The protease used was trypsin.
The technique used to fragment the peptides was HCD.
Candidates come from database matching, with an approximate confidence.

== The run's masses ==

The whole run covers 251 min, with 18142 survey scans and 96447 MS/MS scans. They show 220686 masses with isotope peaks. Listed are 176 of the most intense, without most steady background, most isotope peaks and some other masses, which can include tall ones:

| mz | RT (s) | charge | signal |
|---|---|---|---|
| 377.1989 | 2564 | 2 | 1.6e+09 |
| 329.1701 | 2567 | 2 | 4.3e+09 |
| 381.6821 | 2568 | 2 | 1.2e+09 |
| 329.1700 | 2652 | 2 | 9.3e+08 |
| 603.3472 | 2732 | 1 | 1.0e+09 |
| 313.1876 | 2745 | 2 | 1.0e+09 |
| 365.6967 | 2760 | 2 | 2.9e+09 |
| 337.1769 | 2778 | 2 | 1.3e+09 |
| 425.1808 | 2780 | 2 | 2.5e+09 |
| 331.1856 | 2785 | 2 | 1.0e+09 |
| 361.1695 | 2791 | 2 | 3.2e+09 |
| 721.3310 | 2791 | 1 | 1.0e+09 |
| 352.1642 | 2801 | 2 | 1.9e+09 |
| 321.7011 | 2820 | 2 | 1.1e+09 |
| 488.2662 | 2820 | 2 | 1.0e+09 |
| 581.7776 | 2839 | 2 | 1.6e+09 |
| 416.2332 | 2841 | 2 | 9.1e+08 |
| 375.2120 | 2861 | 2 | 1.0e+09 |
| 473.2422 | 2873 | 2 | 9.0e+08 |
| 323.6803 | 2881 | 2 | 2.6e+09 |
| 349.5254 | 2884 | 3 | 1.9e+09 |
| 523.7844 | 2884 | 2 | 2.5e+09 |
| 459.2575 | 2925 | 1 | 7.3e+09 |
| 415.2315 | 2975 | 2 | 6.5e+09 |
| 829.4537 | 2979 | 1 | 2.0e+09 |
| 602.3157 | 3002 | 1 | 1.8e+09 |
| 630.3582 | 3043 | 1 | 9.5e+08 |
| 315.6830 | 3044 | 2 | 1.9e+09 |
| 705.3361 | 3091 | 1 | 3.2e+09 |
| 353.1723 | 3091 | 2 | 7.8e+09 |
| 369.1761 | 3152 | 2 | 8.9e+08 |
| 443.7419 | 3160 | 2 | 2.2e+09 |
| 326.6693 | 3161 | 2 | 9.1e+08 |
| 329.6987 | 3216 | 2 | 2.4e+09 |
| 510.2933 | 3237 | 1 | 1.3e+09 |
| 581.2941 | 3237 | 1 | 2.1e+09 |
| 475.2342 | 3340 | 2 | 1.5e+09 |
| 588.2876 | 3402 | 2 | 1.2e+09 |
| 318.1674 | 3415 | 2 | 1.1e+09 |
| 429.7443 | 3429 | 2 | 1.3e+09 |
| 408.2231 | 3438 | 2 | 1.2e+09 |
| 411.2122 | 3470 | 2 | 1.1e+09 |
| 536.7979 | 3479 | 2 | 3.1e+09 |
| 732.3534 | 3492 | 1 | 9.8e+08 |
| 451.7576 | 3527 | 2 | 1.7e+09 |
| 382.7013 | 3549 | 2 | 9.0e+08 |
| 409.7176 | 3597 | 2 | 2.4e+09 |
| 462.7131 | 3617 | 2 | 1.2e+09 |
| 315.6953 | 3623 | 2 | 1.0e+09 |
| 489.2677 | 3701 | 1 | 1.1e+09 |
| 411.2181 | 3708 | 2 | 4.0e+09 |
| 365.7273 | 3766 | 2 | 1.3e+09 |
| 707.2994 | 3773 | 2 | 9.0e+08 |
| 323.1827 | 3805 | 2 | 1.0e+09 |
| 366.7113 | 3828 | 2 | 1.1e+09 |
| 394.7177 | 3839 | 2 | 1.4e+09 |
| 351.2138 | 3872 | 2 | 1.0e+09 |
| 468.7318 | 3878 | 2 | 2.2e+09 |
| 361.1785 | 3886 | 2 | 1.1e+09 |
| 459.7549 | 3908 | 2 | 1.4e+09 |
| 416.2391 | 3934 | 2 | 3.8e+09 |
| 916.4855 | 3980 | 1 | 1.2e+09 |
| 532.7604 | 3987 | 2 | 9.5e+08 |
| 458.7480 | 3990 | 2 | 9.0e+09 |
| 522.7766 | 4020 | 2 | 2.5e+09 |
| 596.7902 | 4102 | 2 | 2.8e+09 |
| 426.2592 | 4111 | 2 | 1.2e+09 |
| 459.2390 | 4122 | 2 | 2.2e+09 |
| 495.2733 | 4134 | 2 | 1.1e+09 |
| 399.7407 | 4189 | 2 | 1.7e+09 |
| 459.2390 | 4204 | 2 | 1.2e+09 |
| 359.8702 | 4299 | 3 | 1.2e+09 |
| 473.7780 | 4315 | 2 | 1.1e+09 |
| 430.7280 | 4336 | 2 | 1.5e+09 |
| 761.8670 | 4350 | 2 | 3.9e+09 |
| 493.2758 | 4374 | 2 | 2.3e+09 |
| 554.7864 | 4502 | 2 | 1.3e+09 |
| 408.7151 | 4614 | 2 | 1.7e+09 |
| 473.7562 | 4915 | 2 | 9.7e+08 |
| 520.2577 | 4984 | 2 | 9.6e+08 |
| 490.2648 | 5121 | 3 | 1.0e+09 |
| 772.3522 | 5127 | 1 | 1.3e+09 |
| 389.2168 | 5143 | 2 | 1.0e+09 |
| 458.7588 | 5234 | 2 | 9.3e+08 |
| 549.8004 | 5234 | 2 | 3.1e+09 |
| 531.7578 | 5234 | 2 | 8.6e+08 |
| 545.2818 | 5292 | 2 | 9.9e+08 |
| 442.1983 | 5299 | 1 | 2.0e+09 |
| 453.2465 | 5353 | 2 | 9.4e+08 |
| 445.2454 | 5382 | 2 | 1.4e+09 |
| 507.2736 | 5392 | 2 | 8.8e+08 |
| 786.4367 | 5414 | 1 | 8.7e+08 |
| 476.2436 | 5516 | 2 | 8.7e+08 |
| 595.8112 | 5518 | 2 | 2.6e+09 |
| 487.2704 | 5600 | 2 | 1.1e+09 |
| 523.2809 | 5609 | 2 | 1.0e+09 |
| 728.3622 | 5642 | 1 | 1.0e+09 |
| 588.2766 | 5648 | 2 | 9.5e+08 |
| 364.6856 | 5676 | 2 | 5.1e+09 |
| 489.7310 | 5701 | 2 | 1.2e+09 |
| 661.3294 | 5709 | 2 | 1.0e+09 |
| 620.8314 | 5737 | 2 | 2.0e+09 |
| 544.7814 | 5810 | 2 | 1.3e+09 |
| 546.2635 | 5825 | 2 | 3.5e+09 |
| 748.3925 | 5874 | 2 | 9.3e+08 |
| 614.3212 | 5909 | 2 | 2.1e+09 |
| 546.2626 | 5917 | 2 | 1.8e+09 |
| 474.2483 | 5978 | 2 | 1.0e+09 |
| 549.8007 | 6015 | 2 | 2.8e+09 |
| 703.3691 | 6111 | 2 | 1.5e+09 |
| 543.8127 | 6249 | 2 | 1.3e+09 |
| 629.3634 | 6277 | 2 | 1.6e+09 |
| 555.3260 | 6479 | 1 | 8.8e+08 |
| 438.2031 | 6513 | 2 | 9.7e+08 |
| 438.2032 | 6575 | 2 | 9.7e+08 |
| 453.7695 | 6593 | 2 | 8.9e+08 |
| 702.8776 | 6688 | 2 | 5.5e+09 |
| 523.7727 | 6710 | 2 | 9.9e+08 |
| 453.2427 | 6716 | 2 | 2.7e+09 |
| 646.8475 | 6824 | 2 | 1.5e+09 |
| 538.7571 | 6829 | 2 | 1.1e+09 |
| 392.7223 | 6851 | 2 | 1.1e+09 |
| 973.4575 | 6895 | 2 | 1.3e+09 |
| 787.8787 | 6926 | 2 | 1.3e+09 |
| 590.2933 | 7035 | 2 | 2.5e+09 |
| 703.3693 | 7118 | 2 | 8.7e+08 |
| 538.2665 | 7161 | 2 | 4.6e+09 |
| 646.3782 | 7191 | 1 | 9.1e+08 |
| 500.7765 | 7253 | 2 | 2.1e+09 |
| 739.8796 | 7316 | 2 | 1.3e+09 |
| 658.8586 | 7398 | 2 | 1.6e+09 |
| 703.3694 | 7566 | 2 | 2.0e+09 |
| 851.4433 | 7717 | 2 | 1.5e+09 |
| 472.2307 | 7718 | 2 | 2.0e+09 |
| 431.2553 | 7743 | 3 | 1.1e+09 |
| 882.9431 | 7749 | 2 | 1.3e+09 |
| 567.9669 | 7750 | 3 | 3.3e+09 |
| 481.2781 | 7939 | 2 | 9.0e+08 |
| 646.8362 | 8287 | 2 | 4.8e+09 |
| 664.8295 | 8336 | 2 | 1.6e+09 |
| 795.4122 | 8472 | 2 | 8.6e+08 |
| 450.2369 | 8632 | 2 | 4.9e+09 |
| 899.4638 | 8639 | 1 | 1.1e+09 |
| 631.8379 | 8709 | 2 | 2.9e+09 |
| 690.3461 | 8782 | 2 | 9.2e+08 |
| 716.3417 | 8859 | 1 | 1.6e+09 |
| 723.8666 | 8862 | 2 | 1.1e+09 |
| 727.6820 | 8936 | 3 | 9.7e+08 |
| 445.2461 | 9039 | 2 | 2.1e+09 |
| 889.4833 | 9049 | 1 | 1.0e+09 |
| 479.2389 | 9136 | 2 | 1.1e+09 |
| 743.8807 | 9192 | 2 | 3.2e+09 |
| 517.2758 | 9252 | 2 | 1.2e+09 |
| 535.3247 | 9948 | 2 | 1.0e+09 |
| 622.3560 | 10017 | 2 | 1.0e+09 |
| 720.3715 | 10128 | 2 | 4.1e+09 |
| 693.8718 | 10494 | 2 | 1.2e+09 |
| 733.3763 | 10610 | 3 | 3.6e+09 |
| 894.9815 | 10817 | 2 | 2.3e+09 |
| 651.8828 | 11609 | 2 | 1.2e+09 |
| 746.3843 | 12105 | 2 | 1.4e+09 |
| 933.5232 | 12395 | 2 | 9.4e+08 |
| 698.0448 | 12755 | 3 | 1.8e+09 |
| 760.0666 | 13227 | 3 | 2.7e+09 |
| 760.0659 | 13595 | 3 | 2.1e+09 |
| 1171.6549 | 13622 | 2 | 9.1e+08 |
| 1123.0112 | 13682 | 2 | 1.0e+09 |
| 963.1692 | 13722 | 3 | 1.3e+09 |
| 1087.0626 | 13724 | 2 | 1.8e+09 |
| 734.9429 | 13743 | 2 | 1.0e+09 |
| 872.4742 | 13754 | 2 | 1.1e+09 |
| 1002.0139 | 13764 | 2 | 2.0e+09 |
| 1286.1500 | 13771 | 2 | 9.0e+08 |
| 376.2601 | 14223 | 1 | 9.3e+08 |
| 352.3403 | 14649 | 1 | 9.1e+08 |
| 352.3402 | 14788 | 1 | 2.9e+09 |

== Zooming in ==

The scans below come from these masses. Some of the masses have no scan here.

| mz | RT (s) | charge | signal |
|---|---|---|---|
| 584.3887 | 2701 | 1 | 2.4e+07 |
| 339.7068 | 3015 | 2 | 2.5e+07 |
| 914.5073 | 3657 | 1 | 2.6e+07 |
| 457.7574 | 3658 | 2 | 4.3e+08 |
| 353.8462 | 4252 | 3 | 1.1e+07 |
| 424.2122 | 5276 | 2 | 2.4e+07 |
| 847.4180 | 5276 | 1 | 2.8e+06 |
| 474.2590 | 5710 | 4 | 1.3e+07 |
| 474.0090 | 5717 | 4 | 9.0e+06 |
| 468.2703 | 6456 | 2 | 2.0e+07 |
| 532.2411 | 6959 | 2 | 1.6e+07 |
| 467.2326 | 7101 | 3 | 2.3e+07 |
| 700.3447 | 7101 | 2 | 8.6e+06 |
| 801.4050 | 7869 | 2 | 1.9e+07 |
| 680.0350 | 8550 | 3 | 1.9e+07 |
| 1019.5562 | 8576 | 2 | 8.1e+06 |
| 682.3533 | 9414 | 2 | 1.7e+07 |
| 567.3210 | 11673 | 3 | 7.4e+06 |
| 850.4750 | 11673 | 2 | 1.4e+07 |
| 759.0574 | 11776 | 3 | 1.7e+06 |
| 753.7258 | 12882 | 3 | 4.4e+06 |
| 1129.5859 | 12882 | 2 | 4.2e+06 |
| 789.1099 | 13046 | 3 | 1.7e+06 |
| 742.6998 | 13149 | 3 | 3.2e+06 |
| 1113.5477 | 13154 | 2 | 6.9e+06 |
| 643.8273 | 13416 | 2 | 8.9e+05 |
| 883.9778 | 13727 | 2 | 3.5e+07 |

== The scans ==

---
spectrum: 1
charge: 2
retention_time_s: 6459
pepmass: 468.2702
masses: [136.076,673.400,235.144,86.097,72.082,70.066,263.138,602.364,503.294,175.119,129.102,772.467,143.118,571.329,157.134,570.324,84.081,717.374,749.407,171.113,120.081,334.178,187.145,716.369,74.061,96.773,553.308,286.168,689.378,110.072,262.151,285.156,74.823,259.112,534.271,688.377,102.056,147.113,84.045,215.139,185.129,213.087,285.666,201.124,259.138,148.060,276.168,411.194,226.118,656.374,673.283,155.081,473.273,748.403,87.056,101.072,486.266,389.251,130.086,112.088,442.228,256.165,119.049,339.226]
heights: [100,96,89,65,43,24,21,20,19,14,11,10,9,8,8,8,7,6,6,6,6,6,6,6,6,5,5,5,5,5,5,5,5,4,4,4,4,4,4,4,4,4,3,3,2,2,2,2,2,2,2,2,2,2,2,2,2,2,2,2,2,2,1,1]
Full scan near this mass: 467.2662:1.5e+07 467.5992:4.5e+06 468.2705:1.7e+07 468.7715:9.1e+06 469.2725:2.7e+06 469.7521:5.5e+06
Identified fragments:
72.082  immonium V
74.061  immonium T
86.097  immonium L/I
87.056  immonium N
112.088  immonium R-NH3
136.076  immonium Y
143.118  internal-VA-CO
171.113  internal-VA
175.119  y1
187.145  internal-LT-CO
215.139  internal-LT
235.144  a2
259.138  y2-NH3
263.138  b2
276.168  y2
285.156  internal-AVN
334.178  b3
389.251  y3
486.266  y4-NH3
503.294  y4
602.364  y5
656.374  y6-NH3
673.400  y6
772.467  y7
Possible identities:
1) YVAVNLTR (99%)

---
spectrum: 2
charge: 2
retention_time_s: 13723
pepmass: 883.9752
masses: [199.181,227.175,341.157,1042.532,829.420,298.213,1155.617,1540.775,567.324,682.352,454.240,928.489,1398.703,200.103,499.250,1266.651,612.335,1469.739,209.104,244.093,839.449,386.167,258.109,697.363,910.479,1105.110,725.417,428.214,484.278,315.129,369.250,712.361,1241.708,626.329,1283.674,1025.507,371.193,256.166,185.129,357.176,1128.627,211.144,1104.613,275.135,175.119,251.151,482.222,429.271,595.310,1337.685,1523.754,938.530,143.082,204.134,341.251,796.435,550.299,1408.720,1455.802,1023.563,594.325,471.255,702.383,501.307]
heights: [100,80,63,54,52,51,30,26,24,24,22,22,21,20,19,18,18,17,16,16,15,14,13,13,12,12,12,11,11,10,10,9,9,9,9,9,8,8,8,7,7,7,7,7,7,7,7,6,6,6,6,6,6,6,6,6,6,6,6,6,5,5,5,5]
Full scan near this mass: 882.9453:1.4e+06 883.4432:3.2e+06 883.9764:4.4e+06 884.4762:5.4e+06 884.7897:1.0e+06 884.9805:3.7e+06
Identified fragments:
143.082  internal-AA
185.129  internal-IA
199.181  a2
209.104  internal-HA
227.175  b2
244.093  internal-DQ
251.151  internal-LH
256.166  internal-IAA
258.109  internal-AAD
298.213  b3
315.129  internal-ADQ
341.157  y3
357.176  internal-DQL
369.250  b4
371.193  internal-IAAD
386.167  internal-AADQ
428.214  internal-ADQL
454.240  y4
484.278  b5
550.299  y5-NH3
567.324  y5
594.325  b6-H2O
595.310  b6-NH3
612.335  b6
682.352  y6
725.417  b7
829.420  y7
910.479  y8-H2O
928.489  y8
938.530  b9
1025.507  y9-NH3
1042.532  y9
1155.617  y10
1266.651  y11-NH3
1283.674  y11
1398.703  y12
1469.739  y13
1523.754  y14-NH3
1540.775  y14
Possible identities:
1) LIAADQLNVFDLLHAN (99%)

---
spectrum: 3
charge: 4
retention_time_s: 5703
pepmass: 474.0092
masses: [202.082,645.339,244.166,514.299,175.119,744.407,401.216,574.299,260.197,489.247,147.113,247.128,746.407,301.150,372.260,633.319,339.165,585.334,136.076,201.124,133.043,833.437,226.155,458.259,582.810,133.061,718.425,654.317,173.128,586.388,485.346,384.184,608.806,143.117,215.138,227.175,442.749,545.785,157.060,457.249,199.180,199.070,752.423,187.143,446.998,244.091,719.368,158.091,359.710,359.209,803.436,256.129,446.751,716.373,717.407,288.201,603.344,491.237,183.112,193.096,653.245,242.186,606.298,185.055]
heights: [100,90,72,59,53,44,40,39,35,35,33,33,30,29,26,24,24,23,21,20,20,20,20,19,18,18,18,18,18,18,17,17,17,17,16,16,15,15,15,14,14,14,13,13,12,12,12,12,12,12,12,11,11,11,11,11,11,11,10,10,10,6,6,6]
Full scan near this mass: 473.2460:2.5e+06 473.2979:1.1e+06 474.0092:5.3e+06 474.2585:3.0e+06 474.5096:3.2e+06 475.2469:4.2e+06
Identified fragments:
133.043  immonium C(cam)
136.076  immonium Y
147.113  y1
199.070  b2-CH4SO
226.155  y2-H2O
244.166  y2
372.260  y3
384.184  b6 2+
485.346  y4
489.247  b8 2+
545.785  b9 2+
574.299  b10 2+
586.388  y5
654.317  b11 2+
803.436  y7
Possible identities:
1) M[Oxidation]N[Deamidated]KYGRPLLGC[Carbamidomethyl]TIKPK (65%)
2) MN[Deamidated]KYGRP[Oxidation]LLGC[Carbamidomethyl]TIKPK (10%)
Positional isomers that this scan does not fully resolve.

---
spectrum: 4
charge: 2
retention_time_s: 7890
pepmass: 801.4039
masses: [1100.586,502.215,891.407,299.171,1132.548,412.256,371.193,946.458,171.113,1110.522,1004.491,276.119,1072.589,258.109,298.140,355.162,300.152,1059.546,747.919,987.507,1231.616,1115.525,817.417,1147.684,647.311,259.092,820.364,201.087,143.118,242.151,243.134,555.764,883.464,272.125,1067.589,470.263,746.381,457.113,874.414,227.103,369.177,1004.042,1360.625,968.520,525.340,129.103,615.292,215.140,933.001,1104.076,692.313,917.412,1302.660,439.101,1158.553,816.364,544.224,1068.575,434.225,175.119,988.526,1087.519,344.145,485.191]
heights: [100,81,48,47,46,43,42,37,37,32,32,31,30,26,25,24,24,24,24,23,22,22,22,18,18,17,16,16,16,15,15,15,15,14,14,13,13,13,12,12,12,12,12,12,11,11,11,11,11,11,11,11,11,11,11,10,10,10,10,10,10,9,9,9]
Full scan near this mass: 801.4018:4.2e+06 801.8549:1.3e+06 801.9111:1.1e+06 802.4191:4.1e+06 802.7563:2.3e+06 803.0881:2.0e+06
Identified fragments:
129.103  y1-H2O
143.118  a2
171.113  b2
272.125  internal-AEA
299.171  internal-AVQ
300.152  b3
371.193  b4
412.256  internal-AVQL
434.225  y4
470.263  b5
692.313  y6
820.364  y7
891.407  y8
1004.491  y9
1115.525  y10-NH3
1132.548  y10
1231.616  y11
1302.660  y12
Possible identities:
1) VAEAVQLAQEETGEK (99%)

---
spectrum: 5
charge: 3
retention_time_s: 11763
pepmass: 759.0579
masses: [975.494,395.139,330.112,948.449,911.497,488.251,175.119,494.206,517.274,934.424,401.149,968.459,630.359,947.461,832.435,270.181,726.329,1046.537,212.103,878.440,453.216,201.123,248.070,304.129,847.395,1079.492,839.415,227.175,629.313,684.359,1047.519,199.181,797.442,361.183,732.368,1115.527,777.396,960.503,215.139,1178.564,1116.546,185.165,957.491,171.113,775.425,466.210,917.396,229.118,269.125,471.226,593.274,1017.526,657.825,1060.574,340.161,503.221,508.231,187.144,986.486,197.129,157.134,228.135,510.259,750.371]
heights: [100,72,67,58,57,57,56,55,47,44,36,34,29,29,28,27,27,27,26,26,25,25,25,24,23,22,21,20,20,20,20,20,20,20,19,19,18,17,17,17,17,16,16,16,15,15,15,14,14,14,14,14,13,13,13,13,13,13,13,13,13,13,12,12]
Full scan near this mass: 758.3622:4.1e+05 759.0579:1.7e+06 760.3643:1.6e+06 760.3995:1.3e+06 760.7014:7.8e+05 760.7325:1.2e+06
Identified fragments:
175.119  y1
228.135  internal-GVA
269.125  internal-GPN
270.181  b3
340.161  internal-GPNA
361.183  y3
488.251  y9 2+
517.274  y5
629.313  y12 2+
630.359  y6
657.825  y13 2+
684.359  b7
777.396  y7
797.442  b8
878.440  y8
911.497  y9-CH4SO
957.491  y9-H2O
960.503  b9
975.494  y9
1017.526  b10
1046.537  y10
Possible identities:
1) VGLLDADIYGPNAPTM[Oxidation]LGVADR picked at isotope +1 (99%)

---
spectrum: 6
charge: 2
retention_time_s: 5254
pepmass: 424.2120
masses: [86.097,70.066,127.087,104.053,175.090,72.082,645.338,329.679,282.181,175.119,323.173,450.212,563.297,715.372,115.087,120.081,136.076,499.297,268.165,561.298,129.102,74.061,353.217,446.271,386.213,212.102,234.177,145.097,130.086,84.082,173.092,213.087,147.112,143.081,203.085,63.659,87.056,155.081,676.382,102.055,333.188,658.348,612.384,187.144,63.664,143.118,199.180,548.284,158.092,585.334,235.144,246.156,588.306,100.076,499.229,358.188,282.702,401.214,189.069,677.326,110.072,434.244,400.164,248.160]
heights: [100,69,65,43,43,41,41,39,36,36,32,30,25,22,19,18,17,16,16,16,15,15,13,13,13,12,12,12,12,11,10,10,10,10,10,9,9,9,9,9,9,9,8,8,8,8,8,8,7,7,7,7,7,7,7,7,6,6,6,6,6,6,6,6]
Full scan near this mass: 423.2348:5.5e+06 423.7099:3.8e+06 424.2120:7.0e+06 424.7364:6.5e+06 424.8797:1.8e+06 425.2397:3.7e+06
Identified fragments:
70.066  immonium P
86.097  immonium L/I
104.053  immonium M
158.092  y1-NH3
175.119  y1
189.069  b2
246.156  y2
329.679  y6 2+
333.188  y3
358.188  y7 2+
446.271  y4
561.298  y5
658.348  y6
715.372  y7
Possible identities:
1) MGPDLSAR picked at isotope +1 (99%)

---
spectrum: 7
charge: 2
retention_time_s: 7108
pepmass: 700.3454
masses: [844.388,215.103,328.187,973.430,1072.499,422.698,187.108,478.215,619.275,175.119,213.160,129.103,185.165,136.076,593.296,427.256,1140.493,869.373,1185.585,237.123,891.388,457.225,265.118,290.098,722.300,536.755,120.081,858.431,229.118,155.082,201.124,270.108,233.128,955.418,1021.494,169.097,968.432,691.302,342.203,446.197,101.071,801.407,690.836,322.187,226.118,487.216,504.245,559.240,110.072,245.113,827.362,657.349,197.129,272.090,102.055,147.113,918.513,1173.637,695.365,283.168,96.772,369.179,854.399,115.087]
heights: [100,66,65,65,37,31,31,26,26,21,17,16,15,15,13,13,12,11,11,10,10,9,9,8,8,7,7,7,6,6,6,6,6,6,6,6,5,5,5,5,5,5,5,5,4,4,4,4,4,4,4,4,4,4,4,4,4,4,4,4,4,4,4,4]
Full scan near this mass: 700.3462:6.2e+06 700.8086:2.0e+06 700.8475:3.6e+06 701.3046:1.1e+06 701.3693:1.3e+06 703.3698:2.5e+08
Identified fragments:
101.071  immonium Q
102.055  immonium E
110.072  immonium H
120.081  immonium F
175.119  y1
185.165  internal-VL-CO
187.108  a2
201.124  internal-VE-CO
213.160  internal-VL
215.103  b2
226.118  internal-PQ
229.118  internal-VE
322.187  y2
328.187  b3
342.203  internal-LVE
422.698  y6 2+
427.256  b4
478.215  y7-H2O 2+
487.216  y7 2+
536.755  y8 2+
593.296  y9 2+
619.275  y4
827.362  y6-NH3
844.388  y6
955.418  y7-H2O
973.430  y7
1072.499  y8
1185.585  y9
Possible identities:
1) DVLVEPQC[Carbamidomethyl]HFR (99%)

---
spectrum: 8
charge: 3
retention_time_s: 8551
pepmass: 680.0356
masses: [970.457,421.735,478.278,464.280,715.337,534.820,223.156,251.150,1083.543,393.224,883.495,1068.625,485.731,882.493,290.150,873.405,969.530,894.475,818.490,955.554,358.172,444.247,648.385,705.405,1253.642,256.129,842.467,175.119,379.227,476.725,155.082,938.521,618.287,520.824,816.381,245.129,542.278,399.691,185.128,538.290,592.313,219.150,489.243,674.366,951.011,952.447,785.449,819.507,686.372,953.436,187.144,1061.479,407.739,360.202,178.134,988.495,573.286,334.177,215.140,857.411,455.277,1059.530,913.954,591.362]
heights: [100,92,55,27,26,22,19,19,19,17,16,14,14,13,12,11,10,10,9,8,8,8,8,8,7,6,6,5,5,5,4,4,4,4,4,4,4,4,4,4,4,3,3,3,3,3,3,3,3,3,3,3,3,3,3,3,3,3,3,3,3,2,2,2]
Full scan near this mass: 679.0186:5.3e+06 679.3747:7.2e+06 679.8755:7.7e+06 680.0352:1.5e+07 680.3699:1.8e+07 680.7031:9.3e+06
Identified fragments: no assignments
Possible identities: none found

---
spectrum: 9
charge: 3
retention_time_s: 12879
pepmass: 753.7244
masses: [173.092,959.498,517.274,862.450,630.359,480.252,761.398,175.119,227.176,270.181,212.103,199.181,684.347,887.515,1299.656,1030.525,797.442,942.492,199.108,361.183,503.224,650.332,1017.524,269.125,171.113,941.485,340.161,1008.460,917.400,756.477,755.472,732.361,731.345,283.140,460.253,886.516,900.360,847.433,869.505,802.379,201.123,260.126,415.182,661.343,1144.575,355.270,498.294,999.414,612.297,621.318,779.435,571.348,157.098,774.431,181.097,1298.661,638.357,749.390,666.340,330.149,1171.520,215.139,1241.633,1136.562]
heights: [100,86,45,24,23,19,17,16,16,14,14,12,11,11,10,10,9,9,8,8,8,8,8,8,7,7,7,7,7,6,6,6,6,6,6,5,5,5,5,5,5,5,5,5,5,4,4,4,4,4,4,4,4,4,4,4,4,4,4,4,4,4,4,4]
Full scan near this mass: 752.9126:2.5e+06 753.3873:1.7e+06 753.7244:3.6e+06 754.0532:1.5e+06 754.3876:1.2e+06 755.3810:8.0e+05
Identified fragments:
157.098  b2
171.113  internal-GL
175.119  y1
181.097  y3 2+
199.108  internal-PT
199.181  internal-LL-CO
212.103  internal-PN
227.176  internal-LL
269.125  internal-GPN
270.181  b3
283.140  internal-PNA
330.149  internal-PTM
340.161  internal-GPNA
361.183  y3
415.182  internal-LDAD
460.253  y4
480.252  y9 2+
498.294  b5
517.274  y5
621.318  y12 2+
630.359  y6
666.340  b7-H2O
684.347  b7
761.398  y7
779.435  b8-H2O
797.442  b8
862.450  y8
941.485  y9-H2O
942.492  b9-H2O
959.498  y9
1017.524  b10
1030.525  y10
1144.575  y11
1241.633  y12
1298.661  y13
1299.656  b13
Possible identities:
1) VGLLDADIYGPNAPTMLGVADR picked at isotope +1 (99%)

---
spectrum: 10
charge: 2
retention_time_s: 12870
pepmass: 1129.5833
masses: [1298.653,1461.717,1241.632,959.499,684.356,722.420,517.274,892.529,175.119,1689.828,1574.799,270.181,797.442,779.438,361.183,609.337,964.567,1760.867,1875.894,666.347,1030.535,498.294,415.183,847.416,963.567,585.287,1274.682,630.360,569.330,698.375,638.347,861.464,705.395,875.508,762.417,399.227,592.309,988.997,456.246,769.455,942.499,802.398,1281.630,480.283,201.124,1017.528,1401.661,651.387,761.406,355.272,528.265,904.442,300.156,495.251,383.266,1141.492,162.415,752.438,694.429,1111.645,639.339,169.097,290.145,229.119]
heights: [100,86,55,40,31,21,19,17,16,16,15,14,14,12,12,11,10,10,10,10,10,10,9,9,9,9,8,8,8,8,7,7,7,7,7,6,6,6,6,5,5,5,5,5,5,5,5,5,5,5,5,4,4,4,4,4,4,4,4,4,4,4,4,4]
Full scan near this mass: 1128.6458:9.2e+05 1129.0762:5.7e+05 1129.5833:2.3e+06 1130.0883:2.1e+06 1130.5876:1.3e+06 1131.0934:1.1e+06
Identified fragments:
169.097  internal-AP
175.119  y1
201.124  internal-LD-CO
229.119  internal-LD
270.181  b3
290.145  y2
300.156  internal-LDA
355.272  a4
361.183  y3
383.266  b4
399.227  internal-GLLD
415.183  internal-LDAD
480.283  b5-H2O
498.294  b5
517.274  y5
569.330  b6
630.360  y6
666.347  b7-H2O
684.356  b7
779.438  b8-H2O
797.442  b8
942.499  b9-H2O
959.499  y9
1017.528  b10
1030.535  y10
1241.632  y12
1298.653  y13
1461.717  y14
1574.799  y15
1689.828  y16
1760.867  y17
1875.894  y18
Possible identities:
1) VGLLDADIYGPNAPTMLGVADR (99%)

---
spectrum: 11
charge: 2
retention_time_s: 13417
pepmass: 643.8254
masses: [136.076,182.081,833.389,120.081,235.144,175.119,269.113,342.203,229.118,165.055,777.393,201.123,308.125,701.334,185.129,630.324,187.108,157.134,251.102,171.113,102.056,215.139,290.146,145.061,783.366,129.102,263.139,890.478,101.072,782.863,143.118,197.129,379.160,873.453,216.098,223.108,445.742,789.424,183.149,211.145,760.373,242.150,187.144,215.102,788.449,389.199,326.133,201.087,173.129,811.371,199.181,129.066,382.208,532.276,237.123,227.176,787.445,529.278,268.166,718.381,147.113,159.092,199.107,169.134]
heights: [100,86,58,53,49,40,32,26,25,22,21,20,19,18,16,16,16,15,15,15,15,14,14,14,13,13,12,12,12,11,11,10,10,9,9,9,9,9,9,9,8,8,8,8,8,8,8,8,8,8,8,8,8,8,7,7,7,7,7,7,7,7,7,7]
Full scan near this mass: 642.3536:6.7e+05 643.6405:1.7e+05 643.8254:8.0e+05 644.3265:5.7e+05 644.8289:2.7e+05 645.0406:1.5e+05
Identified fragments:
120.081  immonium F
136.076  immonium Y
171.113  a2
182.081  y1
199.107  b2
216.098  internal-AGS
242.150  internal-LAG
251.102  y2-H2O
268.166  internal-PVA
269.113  y2
308.125  y3-H2O
326.133  y3
379.160  y4-H2O
382.208  internal-PVAN
529.278  internal-PVANF
630.324  b6
760.373  b7-NH3
777.393  b7
873.453  b8-NH3
890.478  b8
Possible identities:
1) TPVANFFLAGSY (99%)

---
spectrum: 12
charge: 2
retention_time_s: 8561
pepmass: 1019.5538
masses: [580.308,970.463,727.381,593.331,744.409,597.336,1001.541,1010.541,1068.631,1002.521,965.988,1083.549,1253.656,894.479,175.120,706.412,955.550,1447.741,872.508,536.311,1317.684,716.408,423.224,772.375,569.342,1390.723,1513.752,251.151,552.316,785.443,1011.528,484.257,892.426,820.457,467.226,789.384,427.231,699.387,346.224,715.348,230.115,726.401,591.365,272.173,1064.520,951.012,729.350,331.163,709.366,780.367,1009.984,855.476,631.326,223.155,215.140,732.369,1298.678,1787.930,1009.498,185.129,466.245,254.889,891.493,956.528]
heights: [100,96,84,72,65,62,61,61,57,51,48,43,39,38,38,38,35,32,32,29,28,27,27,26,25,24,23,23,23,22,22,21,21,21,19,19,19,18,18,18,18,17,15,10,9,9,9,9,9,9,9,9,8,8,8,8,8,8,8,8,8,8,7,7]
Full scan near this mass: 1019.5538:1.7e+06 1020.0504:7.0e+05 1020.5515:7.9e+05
Identified fragments:
175.120  y1
223.155  a2
251.151  b2
346.224  b3-H2O
591.365  b5
715.348  y6
785.443  b7
894.479  y17 2+
951.012  y18 2+
955.550  b9
970.463  y9
1010.541  p-H2O 2+
1068.631  b10
1083.549  y10
1253.656  y12
1390.723  y13
1447.741  y14
1787.930  y17
Possible identities:
1) HILNLGHGILPGTPED[Methyl]NAR (55%)
2) HILNLGHGILPGTPE[Methyl]DNAR (35%)
Positional isomers that this scan does not fully resolve.

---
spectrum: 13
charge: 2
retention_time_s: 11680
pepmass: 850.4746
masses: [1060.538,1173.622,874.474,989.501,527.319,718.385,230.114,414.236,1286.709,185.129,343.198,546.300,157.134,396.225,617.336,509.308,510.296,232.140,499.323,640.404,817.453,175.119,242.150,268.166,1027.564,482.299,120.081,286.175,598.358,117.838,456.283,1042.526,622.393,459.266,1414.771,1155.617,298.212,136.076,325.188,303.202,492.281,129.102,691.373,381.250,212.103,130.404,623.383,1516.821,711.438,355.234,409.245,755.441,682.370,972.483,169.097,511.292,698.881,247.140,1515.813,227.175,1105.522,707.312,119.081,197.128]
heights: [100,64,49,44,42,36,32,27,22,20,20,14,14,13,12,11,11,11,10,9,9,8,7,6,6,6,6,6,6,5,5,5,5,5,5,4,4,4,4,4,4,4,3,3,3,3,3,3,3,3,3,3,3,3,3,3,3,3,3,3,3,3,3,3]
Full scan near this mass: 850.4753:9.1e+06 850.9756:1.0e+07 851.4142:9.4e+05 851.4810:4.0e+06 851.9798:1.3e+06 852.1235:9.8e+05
Identified fragments:
157.134  a2
175.119  y1
185.129  b2
212.103  internal-TQ-H2O
227.175  internal-LI
230.114  internal-TQ
232.140  y2
242.150  internal-QL
268.166  b3-H2O
286.175  b3
298.212  internal-LIA
325.188  internal-ITQ-H2O
343.198  internal-ITQ
355.234  internal-QLI
396.225  b4-H2O
414.236  b4
456.283  internal-ITQL
459.266  y4
499.323  a5
509.308  b5-H2O
510.296  b5-NH3
527.319  b5
546.300  y5
617.336  y6
622.393  b6-H2O
623.383  b6-NH3
640.404  b6
698.881  y14-H2O 2+
711.438  b7
718.385  y7
817.453  y8
874.474  y9
972.483  y10-NH3
989.501  y10
1042.526  y11-H2O
1060.538  y11
1155.617  y12-H2O
1173.622  y12
1286.709  y13
1414.771  y14
1515.813  y15
1516.821  y15 iso1
Possible identities:
1) AITQLIADGVTASNLGR (99%)

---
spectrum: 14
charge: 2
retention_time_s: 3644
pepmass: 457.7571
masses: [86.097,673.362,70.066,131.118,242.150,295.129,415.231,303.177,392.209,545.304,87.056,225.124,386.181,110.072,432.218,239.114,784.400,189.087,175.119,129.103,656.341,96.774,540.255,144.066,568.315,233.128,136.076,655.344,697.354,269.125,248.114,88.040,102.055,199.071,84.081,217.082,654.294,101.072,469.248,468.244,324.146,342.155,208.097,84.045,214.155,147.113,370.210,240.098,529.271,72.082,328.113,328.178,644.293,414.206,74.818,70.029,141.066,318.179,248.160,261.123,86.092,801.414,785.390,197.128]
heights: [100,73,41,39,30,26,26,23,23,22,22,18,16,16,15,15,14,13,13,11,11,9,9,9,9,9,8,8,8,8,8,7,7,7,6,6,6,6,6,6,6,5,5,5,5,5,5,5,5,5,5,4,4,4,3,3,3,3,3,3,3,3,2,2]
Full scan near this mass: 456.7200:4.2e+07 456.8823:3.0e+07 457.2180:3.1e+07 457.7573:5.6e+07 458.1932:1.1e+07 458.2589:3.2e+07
Identified fragments:
84.045  immonium E-H2O
86.097  immonium L/I
101.072  immonium Q
102.055  immonium E
175.119  y1
214.155  a2
225.124  b2-NH3
242.150  b2
303.177  y2
328.178  y5-H2O 2+
370.210  b3
392.209  y6-H2O 2+
414.206  y3-H2O
432.218  y3
545.304  y4
656.341  y5-NH3
673.362  y5
784.400  y6-NH3
801.414  y6
Possible identities:
1) IQQLEQR (98%)

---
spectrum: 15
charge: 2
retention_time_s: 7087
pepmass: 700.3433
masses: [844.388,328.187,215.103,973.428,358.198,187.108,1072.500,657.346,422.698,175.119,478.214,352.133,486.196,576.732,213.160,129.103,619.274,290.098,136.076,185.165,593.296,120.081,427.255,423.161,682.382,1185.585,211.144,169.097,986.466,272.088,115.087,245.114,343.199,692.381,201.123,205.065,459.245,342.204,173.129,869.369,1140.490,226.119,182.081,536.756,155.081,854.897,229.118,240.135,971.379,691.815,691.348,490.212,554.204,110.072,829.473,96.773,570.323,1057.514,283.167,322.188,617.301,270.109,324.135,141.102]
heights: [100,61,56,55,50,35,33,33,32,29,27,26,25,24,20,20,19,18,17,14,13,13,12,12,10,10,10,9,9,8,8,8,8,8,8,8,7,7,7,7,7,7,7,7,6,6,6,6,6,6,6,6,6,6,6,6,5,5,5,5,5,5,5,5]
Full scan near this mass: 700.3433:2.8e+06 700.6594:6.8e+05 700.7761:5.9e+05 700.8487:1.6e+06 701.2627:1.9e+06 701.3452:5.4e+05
The same precursor as scan 7 and at about the same time. Shared peaks include that scan's y4, y6, y6 2+, y7, y8, y8 2+, y9 and y9 2+.
Identified fragments:
110.072  immonium H
120.081  immonium F
175.119  y1
185.165  internal-VL-CO
187.108  a2
201.123  internal-VE-CO
213.160  internal-VL
215.103  b2
226.119  internal-PQ
229.118  internal-VE
322.188  y2
328.187  b3
342.204  internal-LVE
422.698  y6 2+
427.255  b4
459.245  y3
478.214  y7-H2O 2+
536.756  y8 2+
593.296  y9 2+
619.274  y4
844.388  y6
973.428  y7
1072.500  y8
1185.585  y9
Possible identities:
1) DVLVEPQC[Carbamidomethyl]HFR (99%)

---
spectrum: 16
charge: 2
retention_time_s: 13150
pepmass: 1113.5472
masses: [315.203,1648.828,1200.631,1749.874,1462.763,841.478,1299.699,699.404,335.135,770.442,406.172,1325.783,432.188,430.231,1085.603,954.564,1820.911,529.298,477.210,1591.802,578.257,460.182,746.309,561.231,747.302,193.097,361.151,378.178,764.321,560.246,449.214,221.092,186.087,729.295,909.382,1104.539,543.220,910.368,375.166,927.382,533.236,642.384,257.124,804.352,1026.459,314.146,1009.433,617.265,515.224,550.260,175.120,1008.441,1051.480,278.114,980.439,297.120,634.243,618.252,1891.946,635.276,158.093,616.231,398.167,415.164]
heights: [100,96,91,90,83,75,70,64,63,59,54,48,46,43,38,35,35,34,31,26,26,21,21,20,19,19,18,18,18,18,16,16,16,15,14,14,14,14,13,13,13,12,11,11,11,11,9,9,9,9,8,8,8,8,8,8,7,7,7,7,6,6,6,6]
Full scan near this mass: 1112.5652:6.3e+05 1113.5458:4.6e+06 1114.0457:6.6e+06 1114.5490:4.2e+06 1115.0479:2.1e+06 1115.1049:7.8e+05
Identified fragments:
158.093  internal-NA-CO
186.087  internal-NA
193.097  a2
221.092  b2
257.124  internal-NAA
278.114  internal-YN
315.203  y3
335.135  b3
378.178  a4
406.172  b4
430.231  y4
449.214  a5
460.182  b5-NH3
477.210  b5
529.298  y5
550.260  a6
560.246  b6-H2O
561.231  b6-NH3
578.257  b6
617.265  b7-H2O
618.252  b7-NH3
635.276  b7
642.384  y6
699.404  y7
746.309  b8-H2O
747.302  b8-NH3
764.321  b8
770.442  y8
841.478  y9
909.382  b9-H2O
927.382  b9
954.564  y10
1008.441  b10-H2O
1009.433  b10-NH3
1026.459  b10
1085.603  y11
1104.539  p-H2O 2+
1200.631  y12
1299.699  y13
1462.763  y14
1591.802  y15
1648.828  y16
1749.874  y17
1820.911  y18
1891.946  y19
Possible identities:
1) GYNAATGEYVDMLAAGIVDPAK (99%)

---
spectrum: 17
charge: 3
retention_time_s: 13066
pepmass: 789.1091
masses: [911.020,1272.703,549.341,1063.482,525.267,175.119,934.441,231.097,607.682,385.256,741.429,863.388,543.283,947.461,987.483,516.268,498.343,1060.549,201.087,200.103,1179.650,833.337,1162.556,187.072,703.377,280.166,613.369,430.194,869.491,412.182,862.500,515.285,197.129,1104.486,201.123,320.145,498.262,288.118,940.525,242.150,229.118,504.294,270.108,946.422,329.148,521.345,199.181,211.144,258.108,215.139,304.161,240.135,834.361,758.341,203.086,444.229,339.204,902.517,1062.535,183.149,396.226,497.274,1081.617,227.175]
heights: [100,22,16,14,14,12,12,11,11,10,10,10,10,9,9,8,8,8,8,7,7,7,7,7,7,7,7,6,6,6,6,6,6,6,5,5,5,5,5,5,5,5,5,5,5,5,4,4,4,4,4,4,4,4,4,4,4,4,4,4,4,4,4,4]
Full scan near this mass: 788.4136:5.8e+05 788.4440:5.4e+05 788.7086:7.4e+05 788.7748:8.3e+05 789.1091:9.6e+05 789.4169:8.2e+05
Identified fragments:
200.103  b3
242.150  internal-LAG
258.108  internal-AGE
270.108  internal-GET-H2O
288.118  internal-GET
329.148  b4
339.204  internal-PLAG
412.182  b5-H2O
430.194  b5
515.285  a6
525.267  b6-H2O
543.283  b6
549.341  internal-PPLAGI
862.500  y16 2+
902.517  y17-NH3 2+
911.020  y17 2+
1272.703  y11
Possible identities:
1) AAGETLPPLAGIPLAIKDNLC[Carbamidomethyl]TK picked at isotope +2 (90%)

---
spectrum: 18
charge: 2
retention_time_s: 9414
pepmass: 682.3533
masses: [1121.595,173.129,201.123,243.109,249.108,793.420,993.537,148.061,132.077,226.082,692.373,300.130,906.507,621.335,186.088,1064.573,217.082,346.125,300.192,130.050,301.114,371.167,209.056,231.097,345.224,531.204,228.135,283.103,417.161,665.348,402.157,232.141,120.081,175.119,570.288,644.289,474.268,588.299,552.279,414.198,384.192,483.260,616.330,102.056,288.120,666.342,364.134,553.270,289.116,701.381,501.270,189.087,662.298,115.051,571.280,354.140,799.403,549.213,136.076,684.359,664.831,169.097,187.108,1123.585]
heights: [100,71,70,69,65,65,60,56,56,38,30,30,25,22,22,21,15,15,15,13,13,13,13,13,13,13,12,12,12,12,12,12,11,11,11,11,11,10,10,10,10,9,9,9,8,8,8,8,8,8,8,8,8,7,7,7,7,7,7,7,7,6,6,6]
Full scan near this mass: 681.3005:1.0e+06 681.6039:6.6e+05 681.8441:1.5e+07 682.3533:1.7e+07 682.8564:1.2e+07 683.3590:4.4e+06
Identified fragments:
102.056  immonium E
120.081  immonium F
173.129  internal-SL-CO
175.119  y1
186.088  internal-QG
201.123  internal-SL
226.082  b2-NH3
232.141  y2
243.109  b2
283.103  b3-NH3
300.130  b3
345.224  y3
354.140  b4-NH3
371.167  b4
474.268  y4
553.270  b6-H2O
571.280  b6
616.330  y12-H2O 2+
621.335  y5
692.373  y6
793.420  y7
906.507  y8
993.537  y9
1064.573  y10
1121.595  y11
Possible identities:
1) NQGASLTAFELGR (99%)

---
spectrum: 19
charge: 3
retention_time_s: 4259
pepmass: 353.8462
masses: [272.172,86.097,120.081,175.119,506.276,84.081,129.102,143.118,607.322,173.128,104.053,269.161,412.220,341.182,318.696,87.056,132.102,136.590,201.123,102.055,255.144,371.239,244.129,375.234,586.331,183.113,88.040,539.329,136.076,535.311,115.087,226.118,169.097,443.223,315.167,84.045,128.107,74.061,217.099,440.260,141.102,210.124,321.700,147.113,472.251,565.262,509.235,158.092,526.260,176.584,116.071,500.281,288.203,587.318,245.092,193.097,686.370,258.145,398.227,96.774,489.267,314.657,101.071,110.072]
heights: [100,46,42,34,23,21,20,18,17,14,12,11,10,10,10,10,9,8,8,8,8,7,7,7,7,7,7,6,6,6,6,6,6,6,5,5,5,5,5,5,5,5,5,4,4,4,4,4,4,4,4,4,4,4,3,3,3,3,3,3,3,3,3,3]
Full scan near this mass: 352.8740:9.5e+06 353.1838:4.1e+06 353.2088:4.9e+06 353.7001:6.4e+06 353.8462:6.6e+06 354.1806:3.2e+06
Identified fragments:
84.081  immonium K-NH3
87.056  immonium N
88.040  immonium D
120.081  immonium F
136.590  y2 2+
158.092  y1-NH3
175.119  y1
226.118  b2-H2O
244.129  b2
255.144  y2-NH3
272.172  y2
341.182  b3
412.220  b4
509.235  b5-NH3
526.260  b5
Possible identities:
1) KDPANFDPR (99%)

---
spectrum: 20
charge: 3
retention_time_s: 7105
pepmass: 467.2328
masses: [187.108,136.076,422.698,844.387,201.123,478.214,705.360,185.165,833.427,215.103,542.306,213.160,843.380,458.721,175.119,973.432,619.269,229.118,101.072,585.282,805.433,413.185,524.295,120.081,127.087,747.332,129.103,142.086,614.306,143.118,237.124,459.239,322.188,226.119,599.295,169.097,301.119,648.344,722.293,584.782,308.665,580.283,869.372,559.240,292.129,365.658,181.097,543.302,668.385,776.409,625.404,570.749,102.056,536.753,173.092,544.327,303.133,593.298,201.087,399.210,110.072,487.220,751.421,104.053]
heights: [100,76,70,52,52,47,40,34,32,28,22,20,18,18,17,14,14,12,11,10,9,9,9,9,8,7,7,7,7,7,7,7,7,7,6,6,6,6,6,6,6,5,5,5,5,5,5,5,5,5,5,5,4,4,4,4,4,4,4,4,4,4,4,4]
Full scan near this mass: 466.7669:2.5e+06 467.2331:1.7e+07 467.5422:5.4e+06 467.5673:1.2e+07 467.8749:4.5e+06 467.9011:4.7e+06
The same neutral mass as scan 7, at another charge and at about the same time. Shared peaks include that scan's y1, y2, y6, y6 2+, y7, y7 2+, y8 2+ and y9 2+.
Identified fragments:
101.072  immonium Q
102.056  immonium E
110.072  immonium H
120.081  immonium F
175.119  y1
185.165  internal-VL-CO
187.108  a2
201.123  internal-VE-CO
213.160  internal-VL
215.103  b2
226.119  internal-PQ
229.118  internal-VE
322.188  y2
365.658  y5-NH3 2+
422.698  y6 2+
478.214  y7-H2O 2+
487.220  y7 2+
536.753  y8 2+
584.782  y9-NH3 2+
593.298  y9 2+
747.332  y5
844.387  y6
973.432  y7
Possible identities:
1) DVLVEPQC[Carbamidomethyl]HFR (99%)

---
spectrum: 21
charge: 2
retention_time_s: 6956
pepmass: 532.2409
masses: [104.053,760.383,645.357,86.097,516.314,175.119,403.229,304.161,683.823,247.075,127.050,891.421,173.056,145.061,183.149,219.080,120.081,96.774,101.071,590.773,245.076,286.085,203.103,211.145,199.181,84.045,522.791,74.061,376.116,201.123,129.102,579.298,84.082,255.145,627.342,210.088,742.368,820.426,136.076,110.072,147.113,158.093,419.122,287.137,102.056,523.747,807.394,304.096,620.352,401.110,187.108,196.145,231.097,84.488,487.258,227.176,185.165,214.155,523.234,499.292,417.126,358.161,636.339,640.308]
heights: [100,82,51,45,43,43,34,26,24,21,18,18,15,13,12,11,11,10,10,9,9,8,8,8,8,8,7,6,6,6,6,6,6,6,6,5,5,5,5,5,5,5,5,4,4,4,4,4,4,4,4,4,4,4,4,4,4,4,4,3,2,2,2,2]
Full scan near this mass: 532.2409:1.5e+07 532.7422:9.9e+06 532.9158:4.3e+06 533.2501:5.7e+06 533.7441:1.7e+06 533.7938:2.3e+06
Identified fragments:
84.045  immonium E-H2O
86.097  immonium L/I
102.056  immonium E
104.053  immonium M
145.061  a2
158.093  y1-NH3
173.056  b2
175.119  y1
219.080  internal-DM-CO
245.076  internal-DE
247.075  internal-DM
286.085  b3-H2O
287.137  y2-NH3
304.096  b3
304.161  y2
358.161  internal-DEL
376.116  internal-MDE
401.110  b4-H2O
403.229  y3
419.122  b4
499.292  y4-NH3
516.314  y4
523.234  p-H2O 2+
627.342  y5-H2O
645.357  y5
742.368  y6-H2O
760.383  y6
891.421  y7
Possible identities:
1) GDMDELVER (99%)

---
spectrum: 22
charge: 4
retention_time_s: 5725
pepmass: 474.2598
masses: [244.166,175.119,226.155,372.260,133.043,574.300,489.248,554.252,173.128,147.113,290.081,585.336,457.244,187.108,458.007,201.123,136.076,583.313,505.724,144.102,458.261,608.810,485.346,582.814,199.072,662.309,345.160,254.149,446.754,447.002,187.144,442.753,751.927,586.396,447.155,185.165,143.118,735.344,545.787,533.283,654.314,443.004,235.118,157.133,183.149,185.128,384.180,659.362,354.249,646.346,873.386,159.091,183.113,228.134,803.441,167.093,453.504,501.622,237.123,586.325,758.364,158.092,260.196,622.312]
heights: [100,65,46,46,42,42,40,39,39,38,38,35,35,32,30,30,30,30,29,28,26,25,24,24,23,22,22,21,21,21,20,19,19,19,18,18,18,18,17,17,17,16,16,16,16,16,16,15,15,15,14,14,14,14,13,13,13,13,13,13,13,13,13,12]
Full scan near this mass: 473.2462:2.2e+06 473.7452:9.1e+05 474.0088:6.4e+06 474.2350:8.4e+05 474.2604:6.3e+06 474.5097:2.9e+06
Identified fragments:
133.043  immonium C(cam)
136.076  immonium Y
147.113  y1
199.072  b2-CH4SO
226.155  y2-H2O
244.166  y2
354.249  y3-H2O
372.260  y3
384.180  b6 2+
458.007  p-CH4SO 4+
458.261  p-CH4SO 4+ iso1
485.346  y4
489.248  b8 2+
501.622  y13 3+
545.787  b9 2+
574.300  b10 2+
586.396  y5
654.314  b11 2+
751.927  y13 2+
803.441  y7
Possible identities:
1) M[Oxidation]N[Deamidated]KYGRPLLGC[Carbamidomethyl]TIKPK picked at isotope +1 (65%)

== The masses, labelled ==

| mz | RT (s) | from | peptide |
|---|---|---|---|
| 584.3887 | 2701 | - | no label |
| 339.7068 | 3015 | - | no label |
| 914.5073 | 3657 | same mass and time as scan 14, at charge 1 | IQQLEQR |
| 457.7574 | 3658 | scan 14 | IQQLEQR |
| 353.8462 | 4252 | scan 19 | KDPANFDPR |
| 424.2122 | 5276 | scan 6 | MGPDLSAR picked at isotope +1 |
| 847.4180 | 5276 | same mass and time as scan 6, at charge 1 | MGPDLSAR picked at isotope +1 |
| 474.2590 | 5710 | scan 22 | M[Oxidation]N[Deamidated]KYGRPLLGC[Carbamidomethyl]TIKPK picked at isotope +1 (uncertain) |
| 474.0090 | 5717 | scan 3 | M[Oxidation]N[Deamidated]KYGRPLLGC[Carbamidomethyl]TIKPK (uncertain) |
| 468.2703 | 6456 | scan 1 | YVAVNLTR |
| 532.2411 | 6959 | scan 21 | GDMDELVER |
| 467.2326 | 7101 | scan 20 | DVLVEPQC[Carbamidomethyl]HFR |
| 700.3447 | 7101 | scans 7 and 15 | DVLVEPQC[Carbamidomethyl]HFR |
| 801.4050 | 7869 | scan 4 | VAEAVQLAQEETGEK |
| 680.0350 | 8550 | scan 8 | no label |
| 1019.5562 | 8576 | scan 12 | HILNLGHGILPGTPED[Methyl]NAR (site uncertain) |
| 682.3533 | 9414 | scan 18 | NQGASLTAFELGR |
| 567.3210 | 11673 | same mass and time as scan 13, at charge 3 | AITQLIADGVTASNLGR |
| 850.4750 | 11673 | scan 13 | AITQLIADGVTASNLGR |
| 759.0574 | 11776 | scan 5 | VGLLDADIYGPNAPTM[Oxidation]LGVADR picked at isotope +1 |
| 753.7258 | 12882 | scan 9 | VGLLDADIYGPNAPTMLGVADR picked at isotope +1 |
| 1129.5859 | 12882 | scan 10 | VGLLDADIYGPNAPTMLGVADR |
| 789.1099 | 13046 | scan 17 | AAGETLPPLAGIPLAIKDNLC[Carbamidomethyl]TK picked at isotope +2 |
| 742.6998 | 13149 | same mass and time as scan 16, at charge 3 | GYNAATGEYVDMLAAGIVDPAK |
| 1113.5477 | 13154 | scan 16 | GYNAATGEYVDMLAAGIVDPAK |
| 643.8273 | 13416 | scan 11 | TPVANFFLAGSY |
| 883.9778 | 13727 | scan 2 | LIAADQLNVFDLLHAN |